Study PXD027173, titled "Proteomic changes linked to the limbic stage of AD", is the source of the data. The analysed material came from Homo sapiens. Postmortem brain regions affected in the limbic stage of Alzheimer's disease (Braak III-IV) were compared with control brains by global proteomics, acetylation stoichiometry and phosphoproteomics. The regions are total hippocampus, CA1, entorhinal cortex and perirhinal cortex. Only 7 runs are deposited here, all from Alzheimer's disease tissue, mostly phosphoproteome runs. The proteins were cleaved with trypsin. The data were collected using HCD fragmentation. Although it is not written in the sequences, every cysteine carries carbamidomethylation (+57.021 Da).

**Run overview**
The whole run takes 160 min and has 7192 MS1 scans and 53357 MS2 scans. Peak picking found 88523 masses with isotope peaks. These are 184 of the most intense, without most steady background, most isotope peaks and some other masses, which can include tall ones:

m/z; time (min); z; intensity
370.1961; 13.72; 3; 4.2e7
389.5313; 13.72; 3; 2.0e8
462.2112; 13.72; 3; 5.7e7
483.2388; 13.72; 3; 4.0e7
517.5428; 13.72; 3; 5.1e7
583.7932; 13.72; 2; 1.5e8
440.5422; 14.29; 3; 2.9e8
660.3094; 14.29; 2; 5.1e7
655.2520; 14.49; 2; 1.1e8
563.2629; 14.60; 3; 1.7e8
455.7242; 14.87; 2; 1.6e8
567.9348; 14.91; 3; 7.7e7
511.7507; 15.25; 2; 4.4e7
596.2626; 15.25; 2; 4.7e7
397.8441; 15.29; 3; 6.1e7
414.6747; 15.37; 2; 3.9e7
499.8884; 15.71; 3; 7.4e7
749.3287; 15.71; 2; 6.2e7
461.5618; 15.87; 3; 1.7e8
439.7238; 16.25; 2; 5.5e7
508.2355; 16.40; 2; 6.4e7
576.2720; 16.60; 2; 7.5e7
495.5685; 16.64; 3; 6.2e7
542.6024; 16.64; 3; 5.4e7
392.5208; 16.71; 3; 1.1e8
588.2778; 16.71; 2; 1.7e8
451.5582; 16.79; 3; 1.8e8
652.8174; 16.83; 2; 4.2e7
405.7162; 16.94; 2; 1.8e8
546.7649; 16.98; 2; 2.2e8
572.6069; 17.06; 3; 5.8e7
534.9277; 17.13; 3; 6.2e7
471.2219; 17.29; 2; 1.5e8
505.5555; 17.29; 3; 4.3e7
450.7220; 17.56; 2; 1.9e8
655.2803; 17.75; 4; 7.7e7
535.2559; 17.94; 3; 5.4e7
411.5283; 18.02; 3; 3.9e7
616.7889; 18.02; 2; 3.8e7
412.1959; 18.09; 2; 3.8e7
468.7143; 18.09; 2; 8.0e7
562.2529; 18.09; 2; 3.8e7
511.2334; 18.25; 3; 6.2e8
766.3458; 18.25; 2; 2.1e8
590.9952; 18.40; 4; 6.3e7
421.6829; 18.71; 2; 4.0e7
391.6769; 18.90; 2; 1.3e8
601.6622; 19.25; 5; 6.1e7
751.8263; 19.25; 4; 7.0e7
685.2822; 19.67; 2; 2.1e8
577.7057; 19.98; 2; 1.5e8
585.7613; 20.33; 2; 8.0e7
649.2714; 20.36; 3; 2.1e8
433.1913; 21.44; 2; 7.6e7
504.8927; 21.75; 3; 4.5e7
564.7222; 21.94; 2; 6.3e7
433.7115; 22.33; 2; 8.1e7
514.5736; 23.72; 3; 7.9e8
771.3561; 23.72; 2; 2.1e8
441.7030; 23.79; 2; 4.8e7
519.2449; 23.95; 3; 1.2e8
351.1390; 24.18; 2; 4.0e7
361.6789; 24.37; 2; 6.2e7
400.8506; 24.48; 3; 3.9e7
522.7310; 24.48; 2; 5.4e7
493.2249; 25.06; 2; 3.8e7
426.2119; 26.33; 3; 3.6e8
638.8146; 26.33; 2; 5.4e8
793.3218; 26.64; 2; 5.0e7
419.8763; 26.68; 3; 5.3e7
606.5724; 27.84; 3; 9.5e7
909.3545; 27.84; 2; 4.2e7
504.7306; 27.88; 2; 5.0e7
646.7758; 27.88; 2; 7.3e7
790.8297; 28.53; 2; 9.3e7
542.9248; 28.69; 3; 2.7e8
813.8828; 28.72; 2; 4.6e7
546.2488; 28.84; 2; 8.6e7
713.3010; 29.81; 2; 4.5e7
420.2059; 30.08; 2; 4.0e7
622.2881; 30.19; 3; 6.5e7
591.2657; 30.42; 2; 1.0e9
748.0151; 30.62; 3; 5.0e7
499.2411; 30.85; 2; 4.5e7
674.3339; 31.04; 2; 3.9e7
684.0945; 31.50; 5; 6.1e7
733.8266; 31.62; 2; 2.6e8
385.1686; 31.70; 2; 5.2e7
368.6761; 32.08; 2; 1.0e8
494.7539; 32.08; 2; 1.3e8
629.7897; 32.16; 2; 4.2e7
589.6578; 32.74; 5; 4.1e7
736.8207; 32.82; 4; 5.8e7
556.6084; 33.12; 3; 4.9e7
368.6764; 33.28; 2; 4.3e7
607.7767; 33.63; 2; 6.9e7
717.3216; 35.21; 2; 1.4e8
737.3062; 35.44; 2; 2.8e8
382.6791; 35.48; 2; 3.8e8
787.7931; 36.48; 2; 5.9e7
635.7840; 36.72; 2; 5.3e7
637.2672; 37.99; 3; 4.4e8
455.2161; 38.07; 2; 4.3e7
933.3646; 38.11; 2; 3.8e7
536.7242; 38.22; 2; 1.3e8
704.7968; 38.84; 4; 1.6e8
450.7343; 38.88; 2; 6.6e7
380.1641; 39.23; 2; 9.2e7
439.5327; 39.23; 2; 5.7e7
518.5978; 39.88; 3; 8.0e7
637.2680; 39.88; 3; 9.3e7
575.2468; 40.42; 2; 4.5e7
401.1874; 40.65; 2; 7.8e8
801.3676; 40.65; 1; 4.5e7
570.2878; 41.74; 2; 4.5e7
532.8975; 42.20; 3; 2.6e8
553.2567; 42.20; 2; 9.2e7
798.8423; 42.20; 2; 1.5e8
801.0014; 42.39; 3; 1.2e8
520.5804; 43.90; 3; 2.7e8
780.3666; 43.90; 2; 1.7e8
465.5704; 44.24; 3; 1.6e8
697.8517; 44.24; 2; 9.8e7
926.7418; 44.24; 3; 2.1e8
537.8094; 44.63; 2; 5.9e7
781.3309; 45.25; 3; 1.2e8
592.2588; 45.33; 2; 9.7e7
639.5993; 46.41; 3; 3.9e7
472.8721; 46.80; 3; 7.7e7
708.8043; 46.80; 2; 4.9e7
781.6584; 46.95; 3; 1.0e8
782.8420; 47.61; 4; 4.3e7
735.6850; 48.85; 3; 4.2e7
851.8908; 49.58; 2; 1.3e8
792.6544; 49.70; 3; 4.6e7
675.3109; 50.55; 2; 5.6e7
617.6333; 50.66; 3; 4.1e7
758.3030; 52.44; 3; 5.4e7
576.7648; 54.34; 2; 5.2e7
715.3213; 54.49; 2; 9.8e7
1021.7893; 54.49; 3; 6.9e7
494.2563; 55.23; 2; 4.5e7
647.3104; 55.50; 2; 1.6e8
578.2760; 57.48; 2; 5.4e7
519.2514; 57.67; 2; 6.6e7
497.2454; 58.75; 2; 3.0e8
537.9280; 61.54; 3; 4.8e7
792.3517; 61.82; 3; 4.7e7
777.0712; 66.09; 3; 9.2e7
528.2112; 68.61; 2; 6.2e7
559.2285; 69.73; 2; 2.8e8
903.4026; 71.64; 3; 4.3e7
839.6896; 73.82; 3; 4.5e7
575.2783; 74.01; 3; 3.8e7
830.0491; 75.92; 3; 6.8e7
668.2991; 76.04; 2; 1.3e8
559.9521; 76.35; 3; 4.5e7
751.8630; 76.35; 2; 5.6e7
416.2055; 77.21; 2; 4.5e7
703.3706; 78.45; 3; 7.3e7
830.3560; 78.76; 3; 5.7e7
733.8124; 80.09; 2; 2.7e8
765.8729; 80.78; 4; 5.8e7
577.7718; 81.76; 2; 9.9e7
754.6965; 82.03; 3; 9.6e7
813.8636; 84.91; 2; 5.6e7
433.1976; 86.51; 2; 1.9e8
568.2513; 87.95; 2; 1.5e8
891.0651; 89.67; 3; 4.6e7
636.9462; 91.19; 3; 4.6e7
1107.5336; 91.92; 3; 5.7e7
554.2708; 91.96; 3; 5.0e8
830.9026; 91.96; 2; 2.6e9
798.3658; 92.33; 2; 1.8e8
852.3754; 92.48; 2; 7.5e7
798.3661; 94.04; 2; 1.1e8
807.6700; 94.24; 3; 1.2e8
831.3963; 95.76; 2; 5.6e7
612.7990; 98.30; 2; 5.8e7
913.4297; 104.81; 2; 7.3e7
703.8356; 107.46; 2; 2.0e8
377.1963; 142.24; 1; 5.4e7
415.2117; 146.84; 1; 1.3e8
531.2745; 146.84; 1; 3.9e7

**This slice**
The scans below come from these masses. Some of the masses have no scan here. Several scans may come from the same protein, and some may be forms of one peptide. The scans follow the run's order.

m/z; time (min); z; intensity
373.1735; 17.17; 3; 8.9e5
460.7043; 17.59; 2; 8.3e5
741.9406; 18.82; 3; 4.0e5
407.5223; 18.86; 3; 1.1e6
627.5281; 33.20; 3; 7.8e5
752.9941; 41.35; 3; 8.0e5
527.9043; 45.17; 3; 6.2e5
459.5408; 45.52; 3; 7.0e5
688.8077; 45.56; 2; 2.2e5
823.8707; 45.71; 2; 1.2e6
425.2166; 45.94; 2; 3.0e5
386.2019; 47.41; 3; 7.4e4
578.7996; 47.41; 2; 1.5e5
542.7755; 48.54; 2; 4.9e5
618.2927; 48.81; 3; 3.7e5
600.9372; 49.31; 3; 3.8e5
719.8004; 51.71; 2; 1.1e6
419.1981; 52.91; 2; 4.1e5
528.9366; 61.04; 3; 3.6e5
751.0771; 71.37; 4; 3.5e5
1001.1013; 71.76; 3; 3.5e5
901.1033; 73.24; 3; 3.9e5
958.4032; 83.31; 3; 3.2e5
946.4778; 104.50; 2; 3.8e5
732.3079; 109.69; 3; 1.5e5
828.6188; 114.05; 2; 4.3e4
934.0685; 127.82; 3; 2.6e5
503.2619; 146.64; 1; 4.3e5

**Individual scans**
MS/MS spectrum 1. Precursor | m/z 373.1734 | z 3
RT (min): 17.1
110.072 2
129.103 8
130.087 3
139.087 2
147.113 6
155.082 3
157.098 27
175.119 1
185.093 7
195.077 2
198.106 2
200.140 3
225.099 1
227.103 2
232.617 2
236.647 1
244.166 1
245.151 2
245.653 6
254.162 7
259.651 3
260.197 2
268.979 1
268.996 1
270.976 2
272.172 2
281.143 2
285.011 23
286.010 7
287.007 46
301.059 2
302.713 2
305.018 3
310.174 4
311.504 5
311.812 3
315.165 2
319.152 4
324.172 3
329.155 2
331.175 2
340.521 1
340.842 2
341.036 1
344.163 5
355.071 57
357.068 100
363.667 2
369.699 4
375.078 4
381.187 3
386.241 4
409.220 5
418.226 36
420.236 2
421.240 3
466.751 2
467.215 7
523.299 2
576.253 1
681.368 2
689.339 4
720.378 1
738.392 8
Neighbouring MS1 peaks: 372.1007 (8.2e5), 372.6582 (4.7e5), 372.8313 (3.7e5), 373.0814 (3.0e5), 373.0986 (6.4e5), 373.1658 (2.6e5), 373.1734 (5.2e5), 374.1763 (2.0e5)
Identified fragments:
ion	m/z
H immonium	110.07
y1-18	129.10
y1-17	130.09
y1	147.11
a2	157.10
b2	185.09
y2	260.20
y9(3+)	311.81
y10(3+)	344.16
y8-98(2+)	369.70
y4-98	386.24
y9-98(2+)	418.23
y10-98(2+)	466.75
y9(2+)	467.22
y5-98	523.30
y7-98	681.37
y8-98	738.39
Candidates:
  SPPGGTHGS[Phospho]LK [toss-up]
  SPPGGT[Phospho]HGSLK [toss-up]
Protein: Adhesion G protein-coupled receptor L1 (ADGRL1, O94910)

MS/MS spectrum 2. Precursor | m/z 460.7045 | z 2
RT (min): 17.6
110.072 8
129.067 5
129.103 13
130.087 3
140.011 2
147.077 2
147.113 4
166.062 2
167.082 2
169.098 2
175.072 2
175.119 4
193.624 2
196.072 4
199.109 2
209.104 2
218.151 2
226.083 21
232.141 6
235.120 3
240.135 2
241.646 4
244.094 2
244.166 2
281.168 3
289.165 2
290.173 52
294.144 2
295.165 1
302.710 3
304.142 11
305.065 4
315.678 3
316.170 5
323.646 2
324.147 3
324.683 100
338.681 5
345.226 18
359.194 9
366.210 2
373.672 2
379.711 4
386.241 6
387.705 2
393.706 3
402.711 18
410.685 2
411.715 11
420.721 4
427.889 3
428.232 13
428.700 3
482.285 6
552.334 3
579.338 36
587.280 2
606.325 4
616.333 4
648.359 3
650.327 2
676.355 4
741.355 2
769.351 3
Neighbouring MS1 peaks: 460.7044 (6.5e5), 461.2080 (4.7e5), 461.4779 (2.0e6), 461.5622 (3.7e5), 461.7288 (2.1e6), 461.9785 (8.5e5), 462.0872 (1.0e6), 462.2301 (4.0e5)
Identified fragments:
ion	m/z
H immonium	110.07
a2	147.08
b2	175.07
y1	175.12
y2	232.14
PH internal	235.12
y4(2+)	241.65
b3-98	244.09
y5(2+)	290.17
y6-98(2+)	324.68
y3	345.23
y6(2+)	373.67
parent-98(2+)	411.72
y4	482.29
y5	579.34
y6-98	648.36
Candidates:
  SSS[Phospho]PHLGR [near certain]
Protein: Tau-tubulin kinase 2 (TTBK2, Q6IQ55)

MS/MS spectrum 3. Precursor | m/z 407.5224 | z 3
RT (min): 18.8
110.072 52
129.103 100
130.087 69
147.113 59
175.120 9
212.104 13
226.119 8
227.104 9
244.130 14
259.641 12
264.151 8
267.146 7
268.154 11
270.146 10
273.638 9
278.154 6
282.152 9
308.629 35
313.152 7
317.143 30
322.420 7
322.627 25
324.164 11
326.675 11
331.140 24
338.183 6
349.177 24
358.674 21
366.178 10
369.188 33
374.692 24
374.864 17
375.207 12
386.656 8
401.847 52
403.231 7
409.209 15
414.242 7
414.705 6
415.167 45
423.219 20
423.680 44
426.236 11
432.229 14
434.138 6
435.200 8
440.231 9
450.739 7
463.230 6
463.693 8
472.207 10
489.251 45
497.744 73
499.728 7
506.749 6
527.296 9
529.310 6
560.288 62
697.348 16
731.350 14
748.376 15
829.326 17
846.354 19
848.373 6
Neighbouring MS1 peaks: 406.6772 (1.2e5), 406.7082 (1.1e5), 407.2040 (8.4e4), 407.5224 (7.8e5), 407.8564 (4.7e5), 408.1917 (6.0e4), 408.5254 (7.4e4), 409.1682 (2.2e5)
Identified fragments:
ion	m/z
H immonium	110.07
y1-18	129.10
y1-17	130.09
y1	147.11
GGP internal	212.10
b2-18	226.12
b2-17	227.10
b2	244.13
y2	278.15
b5-98(2+)	282.15
b3-98	313.15
b5-17(2+)	322.63
b5(2+)	331.14
y7(2+)	349.18
b8-98(2+)	374.69
parent-98(3+)	374.86
y3	375.21
b7-17(2+)	386.66
parent-17(3+)	401.85
b8-17(2+)	415.17
b9-98(2+)	423.22
b8(2+)	423.68
b4-98	426.24
y4	432.23
y9-98(2+)	440.23
b9-17(2+)	463.69
b9(2+)	472.21
y5	489.25
y10-98(2+)	497.74
y6	560.29
y7	697.35
b8-98	748.38
b8-17	829.33
b8	846.35
Candidates:
  KDS[Phospho]IHAGGPMK [near certain]
Protein: Serine/threonine-protein phosphatase 2B catalytic subunit gamma isoform (PPP3CC, P48454)

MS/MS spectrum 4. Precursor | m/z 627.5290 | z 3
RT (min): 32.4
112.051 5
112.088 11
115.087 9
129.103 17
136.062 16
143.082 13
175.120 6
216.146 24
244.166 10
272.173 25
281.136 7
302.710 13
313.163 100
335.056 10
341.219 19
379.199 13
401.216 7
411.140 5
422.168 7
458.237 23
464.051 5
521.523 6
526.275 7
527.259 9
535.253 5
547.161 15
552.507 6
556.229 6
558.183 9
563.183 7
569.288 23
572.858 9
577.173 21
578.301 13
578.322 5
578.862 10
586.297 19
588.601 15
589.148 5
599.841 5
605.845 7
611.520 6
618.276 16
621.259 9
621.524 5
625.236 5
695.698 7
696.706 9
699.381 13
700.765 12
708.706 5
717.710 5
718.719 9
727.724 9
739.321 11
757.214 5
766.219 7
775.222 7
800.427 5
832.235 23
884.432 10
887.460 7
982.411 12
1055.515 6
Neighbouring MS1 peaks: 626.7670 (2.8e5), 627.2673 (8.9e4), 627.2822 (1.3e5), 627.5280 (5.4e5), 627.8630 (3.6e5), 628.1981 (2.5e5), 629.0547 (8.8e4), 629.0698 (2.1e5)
Identified fragments: nothing assigned
Candidates: no reliable match

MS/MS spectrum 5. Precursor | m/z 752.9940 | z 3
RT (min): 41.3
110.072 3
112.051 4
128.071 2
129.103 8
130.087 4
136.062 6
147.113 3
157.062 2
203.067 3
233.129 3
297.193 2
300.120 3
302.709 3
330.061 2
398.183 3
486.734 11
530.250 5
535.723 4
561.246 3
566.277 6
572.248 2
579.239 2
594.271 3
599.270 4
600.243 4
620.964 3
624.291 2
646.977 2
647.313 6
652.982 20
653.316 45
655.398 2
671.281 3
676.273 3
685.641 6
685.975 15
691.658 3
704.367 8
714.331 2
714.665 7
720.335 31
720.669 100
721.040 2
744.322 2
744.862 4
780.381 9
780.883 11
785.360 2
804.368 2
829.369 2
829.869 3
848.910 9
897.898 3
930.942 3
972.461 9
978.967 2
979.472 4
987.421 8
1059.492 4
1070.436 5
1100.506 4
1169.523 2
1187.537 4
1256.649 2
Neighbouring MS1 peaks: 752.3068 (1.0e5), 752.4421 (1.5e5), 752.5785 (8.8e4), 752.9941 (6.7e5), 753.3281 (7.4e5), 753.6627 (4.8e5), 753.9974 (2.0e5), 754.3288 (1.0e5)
Identified fragments:
ion	m/z
H immonium	110.07
y1-18	129.10
y1-17	130.09
y1	147.11
b2	203.07
PAK internal	297.19
b3	300.12
PYH internal	398.18
y9-98(2+)	486.73
y10-98(2+)	530.25
y9(2+)	535.72
y5-98	561.25
a5	572.25
y10(2+)	579.24
b12(2+)	594.27
b5	600.24
b6	671.28
y6-98	676.27
y19(3+)	685.64
parent-98(3+)	720.34
y15-98(2+)	744.86
y16-98(2+)	780.38
y16-98(2+) M+1	780.88
y7-98	804.37
y16(2+)	829.37
y16(2+) M+1	829.87
y17-98(2+)	848.91
y17(2+)	897.90
y9-98	972.46
y19-98(2+)	978.97
y19-98(2+) M+1	979.47
b10	987.42
y10-98	1059.49
y9	1070.44
b11	1100.51
b12-18	1169.52
b12	1187.54
Candidates:
  SDPYHATSGALSPAKDCGS[Phospho]QK [near certain]
Protein: Gap junction alpha-1 protein (GJA1, P17302)

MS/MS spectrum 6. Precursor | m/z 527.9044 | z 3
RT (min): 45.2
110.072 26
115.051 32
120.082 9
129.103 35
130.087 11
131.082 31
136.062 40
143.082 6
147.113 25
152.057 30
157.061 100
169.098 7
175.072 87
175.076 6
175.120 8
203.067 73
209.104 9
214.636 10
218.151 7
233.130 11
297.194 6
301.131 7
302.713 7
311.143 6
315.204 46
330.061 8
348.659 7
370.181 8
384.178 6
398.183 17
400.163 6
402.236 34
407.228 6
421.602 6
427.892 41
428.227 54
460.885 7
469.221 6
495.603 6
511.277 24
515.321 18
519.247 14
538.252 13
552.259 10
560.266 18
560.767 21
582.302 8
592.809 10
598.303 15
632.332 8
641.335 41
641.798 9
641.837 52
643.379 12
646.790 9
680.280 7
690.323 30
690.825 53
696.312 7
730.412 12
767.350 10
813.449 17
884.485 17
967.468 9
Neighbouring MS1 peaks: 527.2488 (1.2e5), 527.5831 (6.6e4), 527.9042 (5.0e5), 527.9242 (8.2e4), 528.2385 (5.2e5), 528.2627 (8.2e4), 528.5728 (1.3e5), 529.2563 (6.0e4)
Relative to scan 5, this peptide measures about 675.27 Da lighter. Recurring here: that scan's b2 and y1. Shifted by that mass, divided by the ion's charge: scan 5's y17(2+) to 560.27 (y11(2+) here).
Identified fragments:
ion	m/z
H immonium	110.07
y1-18	129.10
y1-17	130.09
y1	147.11
PA internal	169.10
a2	175.07
b2	203.07
HA internal	209.10
y2	218.15
y3-18	297.19
YH internal	301.13
y3	315.20
PYH internal	398.18
y4	402.24
y9-98(2+)	407.23
PYHA internal	469.22
y11-98(2+)	511.28
y5	515.32
y11(2+)	560.27
y11(2+) M+1	560.77
y12-98(2+)	592.81
y13-98(2+)	641.34
y12(2+)	641.80
y13-98(2+) M+1	641.84
y7	643.38
y13(2+)	690.32
y8	730.41
y9-98	813.45
y10-98	884.49
Candidates:
  SDPYHAT[Phospho]SGALSPAK [very likely]
  SDPYHATS[Phospho]GALSPAK [long shot]
Protein: Gap junction alpha-1 protein (GJA1, P17302)

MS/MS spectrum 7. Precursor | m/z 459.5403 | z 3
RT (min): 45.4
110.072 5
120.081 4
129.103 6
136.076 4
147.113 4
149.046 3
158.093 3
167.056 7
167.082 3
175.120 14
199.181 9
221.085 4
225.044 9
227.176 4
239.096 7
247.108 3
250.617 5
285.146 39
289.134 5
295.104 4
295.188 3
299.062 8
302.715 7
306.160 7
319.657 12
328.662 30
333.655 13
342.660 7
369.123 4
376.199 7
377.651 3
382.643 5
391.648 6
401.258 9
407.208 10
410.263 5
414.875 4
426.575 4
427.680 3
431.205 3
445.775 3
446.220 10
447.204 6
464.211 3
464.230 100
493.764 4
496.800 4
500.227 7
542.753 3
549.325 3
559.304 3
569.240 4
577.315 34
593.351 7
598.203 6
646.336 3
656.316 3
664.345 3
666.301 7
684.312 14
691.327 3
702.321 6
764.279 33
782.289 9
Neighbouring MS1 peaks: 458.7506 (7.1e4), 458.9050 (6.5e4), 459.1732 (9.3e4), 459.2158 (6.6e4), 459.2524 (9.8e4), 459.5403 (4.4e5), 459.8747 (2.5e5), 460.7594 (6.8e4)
Identified fragments:
ion	m/z
Y immonium	136.08
y1-17	158.09
y1	175.12
y2-17	289.13
y2	306.16
b6-18(2+)	391.65
y3	407.21
b3-18	431.21
y4-18	446.22
y4-17	447.20
y4	464.23
y9-98(2+)	493.76
y9(2+)	542.75
y5-18	559.30
y5	577.32
b4-18	598.20
y6-18	646.34
y6	664.35
b6-98	702.32
b6-18	782.29
Candidates:
  EYRS[Phospho]PSLGTMR [near certain]
Protein: Fructosamine-3-kinase (FN3K, Q9H479)

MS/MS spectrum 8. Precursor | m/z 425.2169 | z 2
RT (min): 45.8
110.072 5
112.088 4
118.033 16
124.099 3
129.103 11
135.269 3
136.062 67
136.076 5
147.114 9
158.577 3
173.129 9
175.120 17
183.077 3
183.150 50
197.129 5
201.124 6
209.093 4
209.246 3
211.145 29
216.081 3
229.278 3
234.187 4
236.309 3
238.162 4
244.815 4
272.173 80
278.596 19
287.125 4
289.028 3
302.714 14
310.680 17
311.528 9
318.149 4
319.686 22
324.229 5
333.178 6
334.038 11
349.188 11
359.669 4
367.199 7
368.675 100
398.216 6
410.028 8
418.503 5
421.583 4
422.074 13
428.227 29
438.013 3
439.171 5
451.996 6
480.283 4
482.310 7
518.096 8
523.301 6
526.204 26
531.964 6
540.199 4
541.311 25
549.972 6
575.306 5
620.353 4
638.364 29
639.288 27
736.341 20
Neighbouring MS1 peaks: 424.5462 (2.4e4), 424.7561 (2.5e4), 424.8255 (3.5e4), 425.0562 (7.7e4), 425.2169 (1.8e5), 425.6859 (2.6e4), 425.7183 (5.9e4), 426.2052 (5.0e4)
Identified fragments:
ion	m/z
R-17 immonium	112.09
LS-28 internal	173.13
y1	175.12
a2	183.15
LS internal	201.12
b2	211.15
y2	272.17
y6-98(2+)	319.69
b3	324.23
y6-18(2+)	359.67
y6(2+)	368.68
y4-98	428.23
y3	439.17
b5-98	480.28
y4	526.20
y5-98	541.31
y6-98	638.36
y5	639.29
y6	736.34
Candidates:
  LPLSS[Phospho]PR [very likely]
  LPISS[Phospho]PR [long shot]
Protein: Protocadherin-17 (PCDH17, O14917) (or a close relative)

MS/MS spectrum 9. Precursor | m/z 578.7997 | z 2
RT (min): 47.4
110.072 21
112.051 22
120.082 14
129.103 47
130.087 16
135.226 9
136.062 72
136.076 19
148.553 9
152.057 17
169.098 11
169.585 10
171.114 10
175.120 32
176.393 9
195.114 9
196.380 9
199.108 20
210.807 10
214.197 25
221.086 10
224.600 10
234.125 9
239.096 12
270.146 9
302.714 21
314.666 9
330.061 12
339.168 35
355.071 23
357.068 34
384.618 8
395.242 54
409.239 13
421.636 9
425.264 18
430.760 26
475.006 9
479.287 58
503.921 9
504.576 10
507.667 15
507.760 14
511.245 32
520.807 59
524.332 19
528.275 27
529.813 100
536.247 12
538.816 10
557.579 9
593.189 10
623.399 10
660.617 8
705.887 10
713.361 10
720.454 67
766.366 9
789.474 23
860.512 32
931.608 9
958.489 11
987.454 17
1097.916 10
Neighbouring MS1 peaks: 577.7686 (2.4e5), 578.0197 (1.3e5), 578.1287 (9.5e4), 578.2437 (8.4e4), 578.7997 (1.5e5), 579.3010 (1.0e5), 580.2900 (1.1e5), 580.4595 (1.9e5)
Identified fragments:
ion	m/z
H immonium	110.07
PA internal	169.10
a2	171.11
y1	175.12
b2	199.11
b3	270.15
b4-98	339.17
y7-98(2+)	395.24
y3	425.26
y8-98(2+)	430.76
y9-98(2+)	479.29
y4	524.33
y9(2+)	528.28
parent-98(2+)	529.81
y5	623.40
y6	720.45
y7-98	789.47
y8-98	860.51
y8	958.49
Candidates:
  TPAS[Phospho]PVVHIR [near certain]
Protein: Heterogeneous nuclear ribonucleoprotein L (HNRNPL, P14866)

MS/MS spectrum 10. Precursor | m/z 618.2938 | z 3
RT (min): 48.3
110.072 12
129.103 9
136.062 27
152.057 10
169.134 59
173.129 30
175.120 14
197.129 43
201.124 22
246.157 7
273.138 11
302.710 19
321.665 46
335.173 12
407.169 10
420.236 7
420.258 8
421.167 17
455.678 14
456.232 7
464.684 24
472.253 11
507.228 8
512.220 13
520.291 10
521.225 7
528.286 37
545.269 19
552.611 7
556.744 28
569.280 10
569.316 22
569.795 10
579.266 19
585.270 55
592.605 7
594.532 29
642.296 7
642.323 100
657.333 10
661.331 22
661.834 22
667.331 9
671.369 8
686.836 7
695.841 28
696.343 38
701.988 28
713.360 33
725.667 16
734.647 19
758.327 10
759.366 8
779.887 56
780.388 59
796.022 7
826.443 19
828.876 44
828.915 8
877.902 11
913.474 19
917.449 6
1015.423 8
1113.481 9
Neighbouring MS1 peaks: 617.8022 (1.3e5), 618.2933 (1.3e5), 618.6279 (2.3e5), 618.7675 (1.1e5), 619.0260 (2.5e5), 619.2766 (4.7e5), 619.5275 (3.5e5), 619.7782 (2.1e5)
Identified fragments:
ion	m/z
H immonium	110.07
a2	169.13
SL-28 internal	173.13
y1	175.12
b2	197.13
SL internal	201.12
y5(2+)	273.14
y6(2+)	321.67
y5	545.27
y17(3+)	585.27
y6	642.32
y13(2+)	661.33
y13(2+) M+1	661.83
y14-98(2+)	695.84
y14-98(2+) M+1	696.34
y7	713.36
y16-98(2+)	779.89
y16-98(2+) M+1	780.39
y8	826.44
y16(2+)	828.88
y9	913.47
Candidates:
  VPPAS[Phospho]PSSHSLAPPSGER [near certain]
Protein: MAP/microtubule affinity-regulating kinase 4 (MARK4, Q96L34)

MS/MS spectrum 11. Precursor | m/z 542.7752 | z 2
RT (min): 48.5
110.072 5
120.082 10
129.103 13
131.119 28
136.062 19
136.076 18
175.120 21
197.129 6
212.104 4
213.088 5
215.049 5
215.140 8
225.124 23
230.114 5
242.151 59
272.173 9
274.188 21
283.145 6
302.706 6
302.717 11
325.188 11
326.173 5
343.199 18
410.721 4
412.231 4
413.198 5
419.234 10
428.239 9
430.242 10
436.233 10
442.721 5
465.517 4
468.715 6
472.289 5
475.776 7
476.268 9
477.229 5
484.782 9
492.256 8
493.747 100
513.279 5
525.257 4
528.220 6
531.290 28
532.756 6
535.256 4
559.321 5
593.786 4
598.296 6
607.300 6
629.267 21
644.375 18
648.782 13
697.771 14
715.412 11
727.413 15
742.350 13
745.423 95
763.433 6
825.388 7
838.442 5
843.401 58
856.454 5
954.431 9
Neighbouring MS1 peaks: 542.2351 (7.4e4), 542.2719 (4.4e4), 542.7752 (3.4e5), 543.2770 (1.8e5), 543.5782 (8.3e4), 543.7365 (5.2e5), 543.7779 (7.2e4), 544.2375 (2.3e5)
Identified fragments:
ion	m/z
y1	175.12
TL-18 internal	197.13
QT-18 internal	212.10
TL internal	215.14
b2-17	225.12
QT internal	230.11
b2	242.15
y2	274.19
b3-18	325.19
b3-17	326.17
b3	343.20
y7-18(2+)	413.20
y4-98	430.24
y8-18(2+)	477.23
y4	528.22
y5-98	531.29
y5	629.27
y6-98	644.38
y6	742.35
y7-98	745.42
y7-18	825.39
y7	843.40
y8-17	954.43
Candidates:
  IQTLTS[Phospho]SVR [very likely]
Protein: NADPH--cytochrome P450 reductase (POR, P16435)

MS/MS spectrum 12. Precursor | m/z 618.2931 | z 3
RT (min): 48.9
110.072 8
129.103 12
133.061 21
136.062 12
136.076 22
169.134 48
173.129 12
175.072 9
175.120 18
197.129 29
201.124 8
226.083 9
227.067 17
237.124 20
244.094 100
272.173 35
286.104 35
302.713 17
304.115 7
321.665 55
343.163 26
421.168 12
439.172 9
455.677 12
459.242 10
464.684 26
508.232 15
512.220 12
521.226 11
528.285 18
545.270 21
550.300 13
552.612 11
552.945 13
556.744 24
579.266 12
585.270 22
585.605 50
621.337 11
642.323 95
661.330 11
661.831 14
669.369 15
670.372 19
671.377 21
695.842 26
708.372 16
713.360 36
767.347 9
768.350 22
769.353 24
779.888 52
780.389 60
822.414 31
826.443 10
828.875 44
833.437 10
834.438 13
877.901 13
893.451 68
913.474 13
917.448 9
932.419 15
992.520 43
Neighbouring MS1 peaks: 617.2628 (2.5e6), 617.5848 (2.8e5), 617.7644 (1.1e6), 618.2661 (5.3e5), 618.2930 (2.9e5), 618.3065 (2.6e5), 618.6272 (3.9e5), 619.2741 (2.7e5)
The same precursor as scan 10. Shared peaks include scan 10's y6, y6(2+), y7, y8, y9, y13(2+), y16(2+) and y17(3+).
Identified fragments:
ion	m/z
H immonium	110.07
a2	169.13
y1	175.12
b2	197.13
y6(2+)	321.67
y5	545.27
y17(3+)	585.27
y6	642.32
y13(2+)	661.33
y13(2+) M+1	661.83
y14-98(2+)	695.84
y7	713.36
y16-98(2+)	779.89
y16-98(2+) M+1	780.39
y8	826.44
y16(2+)	828.88
y9	913.47
Candidates:
  VPPAS[Phospho]PSSHSLAPPSGER [very likely]
Protein: MAP/microtubule affinity-regulating kinase 4 (MARK4, Q96L34)

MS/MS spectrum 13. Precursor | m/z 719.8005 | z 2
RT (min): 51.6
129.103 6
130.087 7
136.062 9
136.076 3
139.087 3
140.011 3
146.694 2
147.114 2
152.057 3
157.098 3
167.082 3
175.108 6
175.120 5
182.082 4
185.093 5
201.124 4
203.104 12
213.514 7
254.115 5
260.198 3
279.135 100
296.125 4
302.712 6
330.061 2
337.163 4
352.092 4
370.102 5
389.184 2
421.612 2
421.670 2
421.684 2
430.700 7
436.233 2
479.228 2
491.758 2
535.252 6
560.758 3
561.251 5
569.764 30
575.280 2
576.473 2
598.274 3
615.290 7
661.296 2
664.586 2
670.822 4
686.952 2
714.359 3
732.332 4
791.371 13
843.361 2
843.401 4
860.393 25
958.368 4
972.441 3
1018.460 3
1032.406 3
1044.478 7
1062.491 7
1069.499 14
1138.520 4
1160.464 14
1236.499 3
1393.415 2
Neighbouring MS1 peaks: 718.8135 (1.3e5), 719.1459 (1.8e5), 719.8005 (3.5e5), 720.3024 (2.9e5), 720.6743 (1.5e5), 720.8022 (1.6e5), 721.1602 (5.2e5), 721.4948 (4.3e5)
Identified fragments:
ion	m/z
Y immonium	136.08
a2	175.11
y1	182.08
b2-18	185.09
b2	203.10
y2	279.14
HAQ internal	337.16
b3-18	352.09
b3	370.10
y3-18	389.18
VHAQ internal	436.23
y9(2+)	535.25
y10-98(2+)	569.76
y5	615.29
y6	714.36
y7	843.40
y8	972.44
b9	1032.41
b10-98	1062.49
y9	1069.50
y10-98	1138.52
b10	1160.46
y10	1236.50
Candidates:
  TTS[Phospho]PEEVHAQPY [near certain]
Protein: Ubiquitin carboxyl-terminal hydrolase 11 (USP11, P51784)

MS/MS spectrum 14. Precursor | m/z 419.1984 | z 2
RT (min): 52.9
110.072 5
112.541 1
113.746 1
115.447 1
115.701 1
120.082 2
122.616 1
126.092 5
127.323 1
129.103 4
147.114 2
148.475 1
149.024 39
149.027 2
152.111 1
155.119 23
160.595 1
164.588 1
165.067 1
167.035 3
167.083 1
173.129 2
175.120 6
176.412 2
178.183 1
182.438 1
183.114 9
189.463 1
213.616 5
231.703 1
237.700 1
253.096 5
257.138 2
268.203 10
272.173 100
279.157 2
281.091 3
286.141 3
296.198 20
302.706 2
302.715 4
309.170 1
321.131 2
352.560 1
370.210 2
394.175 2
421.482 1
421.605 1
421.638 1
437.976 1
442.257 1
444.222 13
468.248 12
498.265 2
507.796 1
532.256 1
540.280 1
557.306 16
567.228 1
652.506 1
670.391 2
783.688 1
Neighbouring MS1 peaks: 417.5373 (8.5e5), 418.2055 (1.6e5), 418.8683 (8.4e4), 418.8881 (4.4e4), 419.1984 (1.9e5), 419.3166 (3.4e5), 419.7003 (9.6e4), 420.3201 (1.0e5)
Identified fragments:
ion	m/z
y1	175.12
b2-98	183.11
a2	253.10
y2	272.17
y5(2+)	279.16
b2	281.09
LGD internal	286.14
b3-98	296.20
parent-98(2+)	370.21
b3	394.18
y4	444.22
b5-98	468.25
y5-17	540.28
y5	557.31
y6	670.39
Candidates:
  S[Phospho]LLGDPR [near certain]
Protein: Junction-mediating and -regulatory protein (JMY, Q8N9B5)

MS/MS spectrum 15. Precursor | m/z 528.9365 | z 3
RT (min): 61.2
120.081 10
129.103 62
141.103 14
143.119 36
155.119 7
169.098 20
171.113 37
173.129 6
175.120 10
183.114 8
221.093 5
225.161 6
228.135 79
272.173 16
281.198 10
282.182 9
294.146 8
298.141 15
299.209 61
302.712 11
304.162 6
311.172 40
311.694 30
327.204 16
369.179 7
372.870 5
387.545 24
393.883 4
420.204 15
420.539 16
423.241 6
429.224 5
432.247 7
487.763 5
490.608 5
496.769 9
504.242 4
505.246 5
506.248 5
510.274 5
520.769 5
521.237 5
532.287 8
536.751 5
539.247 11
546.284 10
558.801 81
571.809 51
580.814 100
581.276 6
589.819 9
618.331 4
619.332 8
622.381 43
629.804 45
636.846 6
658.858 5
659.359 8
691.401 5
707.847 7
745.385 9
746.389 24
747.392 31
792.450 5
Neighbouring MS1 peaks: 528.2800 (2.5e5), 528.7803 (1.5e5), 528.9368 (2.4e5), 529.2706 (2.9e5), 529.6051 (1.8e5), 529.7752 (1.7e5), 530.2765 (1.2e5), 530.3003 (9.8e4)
Identified fragments:
ion	m/z
PA-28 internal	141.10
a2	143.12
PA internal	169.10
b2	171.11
y1	175.12
b3	228.14
y2	272.17
PAE internal	298.14
a4	299.21
y5(2+)	311.69
b4	327.20
PAEA internal	369.18
y8-98(2+)	432.25
y9-98(2+)	496.77
y10-98(2+)	532.29
y9-18(2+)	536.75
y11-98(2+)	580.81
y10(2+)	581.28
y5	622.38
y11(2+)	629.80
y13-98(2+)	658.86
y6-98	691.40
y13(2+)	707.85
y7-98	792.45
Candidates:
  GLGVPAEATS[Phospho]PPRPR [very likely]
Protein: Glutamate receptor ionotropic, kainate 5 (GRIK5, Q16478)

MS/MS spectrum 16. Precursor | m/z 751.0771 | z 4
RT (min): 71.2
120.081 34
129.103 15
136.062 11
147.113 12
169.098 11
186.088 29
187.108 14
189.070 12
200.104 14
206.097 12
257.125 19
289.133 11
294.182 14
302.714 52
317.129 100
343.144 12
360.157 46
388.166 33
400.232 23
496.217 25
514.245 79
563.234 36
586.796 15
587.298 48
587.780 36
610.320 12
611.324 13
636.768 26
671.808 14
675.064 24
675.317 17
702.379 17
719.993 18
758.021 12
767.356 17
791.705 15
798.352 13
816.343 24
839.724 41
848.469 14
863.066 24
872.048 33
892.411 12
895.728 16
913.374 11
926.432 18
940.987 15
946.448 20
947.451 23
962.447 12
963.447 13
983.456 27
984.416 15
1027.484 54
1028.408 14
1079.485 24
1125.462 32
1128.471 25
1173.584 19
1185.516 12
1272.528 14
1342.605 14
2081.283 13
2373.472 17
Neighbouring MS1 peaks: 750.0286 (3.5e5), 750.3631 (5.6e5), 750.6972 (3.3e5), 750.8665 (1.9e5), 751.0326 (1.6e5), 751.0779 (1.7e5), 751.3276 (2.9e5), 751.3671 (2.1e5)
Identified fragments:
ion	m/z
F immonium	120.08
y1-18	129.10
y1	147.11
y4(3+)	186.09
b2	189.07
QA internal	200.10
GQA internal	257.13
a3	289.13
b3	317.13
PFD internal	360.16
b4	388.17
y9-98(2+)	514.25
y9(2+)	563.23
y10-98(2+)	587.78
y10(2+)	636.77
y13-98(2+)	767.36
y6	798.35
y13(2+)	816.34
y23(3+)	872.05
y24(3+)	895.73
y7	913.37
y16(2+)	984.42
y9-98	1027.48
y8	1028.41
y19-98(2+)	1079.49
y9	1125.46
y19(2+)	1128.47
y10	1272.53
Candidates:
  MGQAGSTISNSHAQPFDFPDDNQNS[Phospho]KK [near certain]
Protein: Gap junction alpha-1 protein (GJA1, P17302)

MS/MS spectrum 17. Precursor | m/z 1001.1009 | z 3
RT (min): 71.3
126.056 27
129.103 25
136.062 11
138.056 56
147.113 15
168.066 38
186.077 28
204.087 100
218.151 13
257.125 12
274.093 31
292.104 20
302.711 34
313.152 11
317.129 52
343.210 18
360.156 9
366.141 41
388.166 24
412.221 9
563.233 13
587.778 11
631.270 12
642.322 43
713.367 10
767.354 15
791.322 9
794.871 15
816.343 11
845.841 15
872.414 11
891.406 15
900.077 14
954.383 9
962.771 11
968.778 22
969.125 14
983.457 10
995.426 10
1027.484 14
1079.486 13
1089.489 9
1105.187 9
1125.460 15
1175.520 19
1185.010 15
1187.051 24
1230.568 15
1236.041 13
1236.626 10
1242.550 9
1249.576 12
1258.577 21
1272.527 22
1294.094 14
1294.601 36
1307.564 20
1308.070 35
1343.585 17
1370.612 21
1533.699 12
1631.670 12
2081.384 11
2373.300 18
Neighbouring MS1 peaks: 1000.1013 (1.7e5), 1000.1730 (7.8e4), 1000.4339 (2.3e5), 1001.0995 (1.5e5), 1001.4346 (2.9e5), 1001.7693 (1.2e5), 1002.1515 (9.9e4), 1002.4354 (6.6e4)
Same neutral mass as scan 16, in a different charge state and at about the same time. Shared peaks include scan 16's b3, b4, y1, y9, y9(2+), y10 and y13(2+).
Identified fragments:
ion	m/z
y1-18	129.10
y1	147.11
GQA internal	257.13
b3	317.13
PFD internal	360.16
b4	388.17
y9(2+)	563.23
y10-98(2+)	587.78
y13-98(2+)	767.35
y13(2+)	816.34
parent-17(3+)	995.43
y9-98	1027.48
y19-98(2+)	1079.49
y9	1125.46
y20(2+)	1185.01
b13	1242.55
y23-98(2+)	1258.58
y10	1272.53
y24-98(2+)	1294.09
y24-98(2+) M+1	1294.60
y23(2+)	1307.56
y23(2+) M+1	1308.07
b14	1370.61
y13-98	1533.70
y13	1631.67
Candidates:
  MGQAGSTISNSHAQPFDFPDDNQNS[Phospho]KK [very likely]
Protein: Gap junction alpha-1 protein (GJA1, P17302)

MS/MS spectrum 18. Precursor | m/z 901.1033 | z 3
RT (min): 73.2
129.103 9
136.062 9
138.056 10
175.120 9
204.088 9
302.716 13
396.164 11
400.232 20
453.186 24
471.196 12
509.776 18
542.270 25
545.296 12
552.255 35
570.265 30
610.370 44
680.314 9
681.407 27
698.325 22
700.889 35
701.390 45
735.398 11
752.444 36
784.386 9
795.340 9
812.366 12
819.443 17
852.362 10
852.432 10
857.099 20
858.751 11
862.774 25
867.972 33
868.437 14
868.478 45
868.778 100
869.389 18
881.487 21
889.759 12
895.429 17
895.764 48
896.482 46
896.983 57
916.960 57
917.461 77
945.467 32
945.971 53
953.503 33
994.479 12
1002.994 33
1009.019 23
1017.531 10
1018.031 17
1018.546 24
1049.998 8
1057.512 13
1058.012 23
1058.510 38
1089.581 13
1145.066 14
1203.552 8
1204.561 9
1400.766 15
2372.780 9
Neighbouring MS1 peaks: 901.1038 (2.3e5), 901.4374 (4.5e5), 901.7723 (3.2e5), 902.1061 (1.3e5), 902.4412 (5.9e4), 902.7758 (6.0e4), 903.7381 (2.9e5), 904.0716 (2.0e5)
Identified fragments:
ion	m/z
y1	175.12
b7-18	396.16
y4	400.23
b8-18	453.19
b8	471.20
y10(2+)	509.78
a9	542.27
y11(2+)	545.30
b9-18	552.26
b9	570.27
y6	610.37
b10-18	680.31
y7	681.41
b10	698.33
y14(2+)	700.89
y14(2+) M+1	701.39
y15-98(2+)	735.40
y8	752.44
y15(2+)	784.39
b11-17	795.34
b11	812.37
y17-98(2+)	819.44
b12-17	852.36
y18-98(2+)	867.97
y17(2+)	868.44
y18-98(2+) M+1	868.48
b12	869.39
y9	881.49
parent-17(3+)	895.43
parent-17(3+) M+1	895.76
y19-98(2+)	896.48
y19-98(2+) M+1	896.98
y18(2+)	916.96
y18(2+) M+1	917.46
y19(2+)	945.47
y19(2+) M+1	945.97
y20-98(2+)	953.50
y21-98(2+)	1017.53
y21-98(2+) M+1	1018.03
y10	1018.55
y21-18(2+)	1057.51
y21-17(2+)	1058.01
y21-17(2+) M+1	1058.51
y11	1089.58
b16-98	1203.55
b16-98 M+1	1204.56
y14	1400.77
Candidates:
  AGGGGGGGVQNGPPAS[Phospho]PTLAHEAAPLPAGR [near certain]
Protein: MAP/microtubule affinity-regulating kinase 4 (MARK4, Q96L34)

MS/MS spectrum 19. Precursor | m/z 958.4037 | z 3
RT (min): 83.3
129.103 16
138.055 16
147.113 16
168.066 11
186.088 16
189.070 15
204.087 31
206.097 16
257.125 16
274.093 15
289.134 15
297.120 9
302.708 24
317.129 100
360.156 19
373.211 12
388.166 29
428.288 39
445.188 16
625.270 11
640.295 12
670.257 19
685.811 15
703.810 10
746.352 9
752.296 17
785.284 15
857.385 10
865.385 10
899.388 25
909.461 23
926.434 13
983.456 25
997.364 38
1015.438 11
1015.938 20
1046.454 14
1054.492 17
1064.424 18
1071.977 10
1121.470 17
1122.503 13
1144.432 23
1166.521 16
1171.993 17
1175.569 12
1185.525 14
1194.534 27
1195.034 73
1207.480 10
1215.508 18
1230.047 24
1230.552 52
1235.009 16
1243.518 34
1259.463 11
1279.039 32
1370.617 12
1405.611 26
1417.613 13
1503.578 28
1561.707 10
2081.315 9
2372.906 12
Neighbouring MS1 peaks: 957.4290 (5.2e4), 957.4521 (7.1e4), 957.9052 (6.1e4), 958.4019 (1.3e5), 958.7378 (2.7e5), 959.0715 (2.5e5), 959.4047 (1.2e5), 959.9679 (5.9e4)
Relative to scan 16, the neutral mass is about 128.09 Da lighter. Shared peaks include that scan's b2, b3, b4 and y1. Shifted by that mass, divided by the ion's charge: that scan's y6 to 670.26 (y5 here), y7 to 785.28 (y6 here), y9 to 997.36 (y8 here), y10 to 1144.43 (y9 here), y13(2+) to 752.30 (y12(2+) here).
Identified fragments:
ion	m/z
y1-18	129.10
y1	147.11
GQ internal	186.09
b2	189.07
GQA internal	257.13
a3	289.13
b3	317.13
PFD internal	360.16
b4	388.17
b5	445.19
y5	670.26
b14(2+)	685.81
b8	746.35
y12(2+)	752.30
y6	785.28
b17(2+)	865.39
y8-98	899.39
y8	997.36
y18-98(2+)	1015.44
y18-98(2+) M+1	1015.94
y9-98	1046.45
y18(2+)	1064.42
y19-98(2+)	1071.98
y20-98(2+)	1122.50
y9	1144.43
y22-98(2+)	1194.53
y22-98(2+) M+1	1195.03
y23-98(2+)	1230.05
y23-98(2+) M+1	1230.55
y22-17(2+)	1235.01
y22(2+)	1243.52
y10	1259.46
y23(2+)	1279.04
b14	1370.62
y12-98	1405.61
y12	1503.58
Candidates:
  MGQAGSTISNSHAQPFDFPDDNQNS[Phospho]K [near certain]
Protein: Gap junction alpha-1 protein (GJA1, P17302)

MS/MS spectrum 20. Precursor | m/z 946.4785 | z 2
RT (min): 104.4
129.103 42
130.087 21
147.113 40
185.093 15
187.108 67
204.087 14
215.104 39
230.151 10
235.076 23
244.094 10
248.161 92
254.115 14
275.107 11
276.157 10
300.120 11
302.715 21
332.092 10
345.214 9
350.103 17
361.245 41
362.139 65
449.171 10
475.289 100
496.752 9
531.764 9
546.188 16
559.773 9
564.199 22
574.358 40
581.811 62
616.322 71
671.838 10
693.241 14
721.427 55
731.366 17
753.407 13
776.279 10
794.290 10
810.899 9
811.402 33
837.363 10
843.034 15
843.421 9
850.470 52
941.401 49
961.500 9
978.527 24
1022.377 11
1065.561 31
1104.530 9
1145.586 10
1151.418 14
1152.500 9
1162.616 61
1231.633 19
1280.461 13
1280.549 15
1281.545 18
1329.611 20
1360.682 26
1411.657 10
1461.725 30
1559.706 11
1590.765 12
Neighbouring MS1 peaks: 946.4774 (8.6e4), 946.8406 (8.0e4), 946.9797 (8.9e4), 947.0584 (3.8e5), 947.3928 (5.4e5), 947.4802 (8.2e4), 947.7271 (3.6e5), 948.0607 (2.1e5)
Identified fragments:
ion	m/z
y1-18	129.10
y1-17	130.09
y1	147.11
y2-18	230.15
y2	248.16
y3	345.21
y15(2+)	810.90
y9-98	843.42
y9	941.40
y12-17	1280.55
y12-17 M+1	1281.55
Candidates:
  ALSPLLQEVPSASSS[Phospho]PTK [toss-up]
  ALSPLLQEVPSASS[Phospho]SPTK [long shot]
  ALSPLLQEVPSAS[Phospho]SSPTK [long shot]
Protein: Protocadherin-17 (PCDH17, O14917)

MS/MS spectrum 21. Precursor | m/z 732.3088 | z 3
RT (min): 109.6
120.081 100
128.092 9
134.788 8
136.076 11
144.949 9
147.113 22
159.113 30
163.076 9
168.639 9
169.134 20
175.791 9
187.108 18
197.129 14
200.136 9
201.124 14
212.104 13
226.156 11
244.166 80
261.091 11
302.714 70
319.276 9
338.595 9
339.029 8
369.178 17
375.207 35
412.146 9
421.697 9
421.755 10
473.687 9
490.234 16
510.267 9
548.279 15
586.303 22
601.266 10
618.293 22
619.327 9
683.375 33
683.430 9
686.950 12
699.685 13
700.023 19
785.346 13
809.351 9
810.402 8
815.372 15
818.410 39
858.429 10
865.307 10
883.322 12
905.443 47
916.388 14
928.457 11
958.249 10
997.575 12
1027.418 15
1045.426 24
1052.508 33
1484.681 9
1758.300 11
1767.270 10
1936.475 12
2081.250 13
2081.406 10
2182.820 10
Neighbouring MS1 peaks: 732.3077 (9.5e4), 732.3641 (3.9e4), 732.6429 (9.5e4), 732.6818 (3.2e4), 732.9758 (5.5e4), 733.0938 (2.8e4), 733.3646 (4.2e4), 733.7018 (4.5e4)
Identified fragments:
ion	m/z
F immonium	120.08
y1	147.11
a2	159.11
b2	187.11
SL internal	201.12
y2-18	226.16
y2	244.17
EM internal	261.09
y3	375.21
y4	490.23
y5-17	601.27
y5	618.29
b8-98	785.35
y7	818.41
b8-18	865.31
b8	883.32
y8	905.44
b9-98	916.39
b10-98	1045.43
y9	1052.51
Candidates:
  SVAS[Phospho]NQSEMEFSSLQDMPK [likely]
  SVASNQS[Phospho]EMEFSSLQDMPK [long shot]
Protein: Cell cycle and apoptosis regulator protein 2 (CCAR2, Q8N163)

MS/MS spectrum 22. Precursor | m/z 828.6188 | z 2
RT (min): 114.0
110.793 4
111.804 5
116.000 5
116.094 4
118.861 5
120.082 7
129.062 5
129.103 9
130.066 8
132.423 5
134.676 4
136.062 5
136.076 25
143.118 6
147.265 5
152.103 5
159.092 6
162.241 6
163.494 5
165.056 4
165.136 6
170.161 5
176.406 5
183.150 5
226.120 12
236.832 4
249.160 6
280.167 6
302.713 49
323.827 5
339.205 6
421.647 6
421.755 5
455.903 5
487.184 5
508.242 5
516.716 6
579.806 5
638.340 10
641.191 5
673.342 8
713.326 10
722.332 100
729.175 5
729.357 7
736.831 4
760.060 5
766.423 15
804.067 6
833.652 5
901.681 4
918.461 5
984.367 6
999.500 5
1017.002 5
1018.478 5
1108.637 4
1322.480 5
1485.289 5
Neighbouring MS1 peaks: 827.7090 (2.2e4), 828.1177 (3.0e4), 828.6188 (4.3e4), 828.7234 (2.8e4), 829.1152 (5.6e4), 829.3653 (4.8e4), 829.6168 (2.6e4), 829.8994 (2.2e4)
Identified fragments: nothing assigned
Candidates: no confident match

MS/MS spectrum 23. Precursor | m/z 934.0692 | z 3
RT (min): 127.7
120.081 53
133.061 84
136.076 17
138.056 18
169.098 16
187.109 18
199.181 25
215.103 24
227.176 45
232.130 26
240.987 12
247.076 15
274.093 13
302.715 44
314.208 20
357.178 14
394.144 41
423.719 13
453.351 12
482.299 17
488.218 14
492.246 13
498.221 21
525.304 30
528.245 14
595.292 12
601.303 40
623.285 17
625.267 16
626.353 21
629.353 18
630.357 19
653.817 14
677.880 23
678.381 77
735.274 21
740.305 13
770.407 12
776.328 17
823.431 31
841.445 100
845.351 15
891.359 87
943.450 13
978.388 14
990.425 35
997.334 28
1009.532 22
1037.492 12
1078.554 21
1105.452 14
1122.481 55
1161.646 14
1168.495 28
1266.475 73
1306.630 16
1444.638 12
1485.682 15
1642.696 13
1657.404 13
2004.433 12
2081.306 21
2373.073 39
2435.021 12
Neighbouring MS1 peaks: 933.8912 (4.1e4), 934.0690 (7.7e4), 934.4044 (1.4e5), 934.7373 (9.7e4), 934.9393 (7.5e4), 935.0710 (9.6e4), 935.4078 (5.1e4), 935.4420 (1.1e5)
Identified fragments:
ion	m/z
F immonium	120.08
y1	133.06
a2	199.18
y2-17	215.10
b2	227.18
y2	232.13
b3	314.21
FMD internal	394.14
b5	482.30
PPSSE internal	498.22
y5	625.27
b7	626.35
b9	770.41
b10-18	823.43
b10	841.45
b12	1009.53
b13-98	1078.55
y10-17	1105.45
y10	1122.48
Candidates:
  LLSPAGSSGAPAS[Phospho]PACSSPPSSEFMDVN [toss-up]
  LLSPAGSSGAPASPACSS[Phospho]PPSSEFMDVN [long shot]
  LLSPAGSSGAPASPACS[Phospho]SPPSSEFMDVN [long shot]
Protein: Ubiquitin carboxyl-terminal hydrolase 11 (USP11, P51784)

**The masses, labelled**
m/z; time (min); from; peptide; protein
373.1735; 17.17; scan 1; SPPGGTHGS[Phospho]LK (site uncertain); ADGRL1
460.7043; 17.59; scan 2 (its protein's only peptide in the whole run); SSS[Phospho]PHLGR; TTBK2 (rests on one peptide)
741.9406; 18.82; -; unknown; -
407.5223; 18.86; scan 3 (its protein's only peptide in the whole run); KDS[Phospho]IHAGGPMK; PPP3CC (rests on one peptide)
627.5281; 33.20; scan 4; unknown; -
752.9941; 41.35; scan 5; SDPYHATSGALSPAKDCGS[Phospho]QK; GJA1
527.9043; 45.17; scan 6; SDPYHAT[Phospho]SGALSPAK (site uncertain); GJA1
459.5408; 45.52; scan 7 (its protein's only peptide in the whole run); EYRS[Phospho]PSLGTMR; FN3K (rests on one peptide)
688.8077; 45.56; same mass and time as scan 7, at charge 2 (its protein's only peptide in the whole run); EYRS[Phospho]PSLGTMR; FN3K (rests on one peptide)
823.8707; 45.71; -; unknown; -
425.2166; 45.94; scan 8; LPLSS[Phospho]PR; PCDH17 (or a close relative)
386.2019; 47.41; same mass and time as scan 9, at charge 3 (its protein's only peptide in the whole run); TPAS[Phospho]PVVHIR; HNRNPL (rests on one peptide)
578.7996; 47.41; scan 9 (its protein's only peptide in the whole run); TPAS[Phospho]PVVHIR; HNRNPL (rests on one peptide)
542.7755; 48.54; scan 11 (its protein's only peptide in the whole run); IQTLTS[Phospho]SVR; POR (rests on one peptide)
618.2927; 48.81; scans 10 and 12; VPPAS[Phospho]PSSHSLAPPSGER; MARK4
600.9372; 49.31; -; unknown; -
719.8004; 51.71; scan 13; TTS[Phospho]PEEVHAQPY; USP11
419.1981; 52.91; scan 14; S[Phospho]LLGDPR; JMY
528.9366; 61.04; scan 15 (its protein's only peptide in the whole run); GLGVPAEATS[Phospho]PPRPR; GRIK5 (rests on one peptide)
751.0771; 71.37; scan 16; MGQAGSTISNSHAQPFDFPDDNQNS[Phospho]KK; GJA1
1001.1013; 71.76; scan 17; MGQAGSTISNSHAQPFDFPDDNQNS[Phospho]KK; GJA1
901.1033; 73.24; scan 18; AGGGGGGGVQNGPPAS[Phospho]PTLAHEAAPLPAGR; MARK4
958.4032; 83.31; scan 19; MGQAGSTISNSHAQPFDFPDDNQNS[Phospho]K; GJA1
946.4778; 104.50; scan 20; ALSPLLQEVPSASSS[Phospho]PTK (site uncertain); PCDH17
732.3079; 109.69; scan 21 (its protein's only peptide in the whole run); SVAS[Phospho]NQSEMEFSSLQDMPK (site uncertain); CCAR2 (rests on one peptide)
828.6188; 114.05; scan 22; unknown; -
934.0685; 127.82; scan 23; LLSPAGSSGAPAS[Phospho]PACSSPPSSEFMDVN (site uncertain); USP11
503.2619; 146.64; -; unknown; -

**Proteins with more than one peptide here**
- Scans 5, 6, 16, 17 and 19: 4 peptides of Gap junction alpha-1 protein (GJA1, P17302). These scans cover residues 244-264 and 320-346 of its 382 residues.
- Scans 8 and 20: 2 peptides of Protocadherin-17 (PCDH17, O14917). These scans cover residues 804-810 and 1024-1041 of its 1159 residues. 1 of the peptides could also come from a close relative.
- Scans 10, 12 and 18: 2 peptides of MAP/microtubule affinity-regulating kinase 4 (MARK4, Q96L34). These scans cover residues 539-556 and 579-608 of its 752 residues.
- Scans 13 and 23: 2 peptides of Ubiquitin carboxyl-terminal hydrolase 11 (USP11, P51784). These scans cover residues 731-742 and 936-963 of its 963 residues.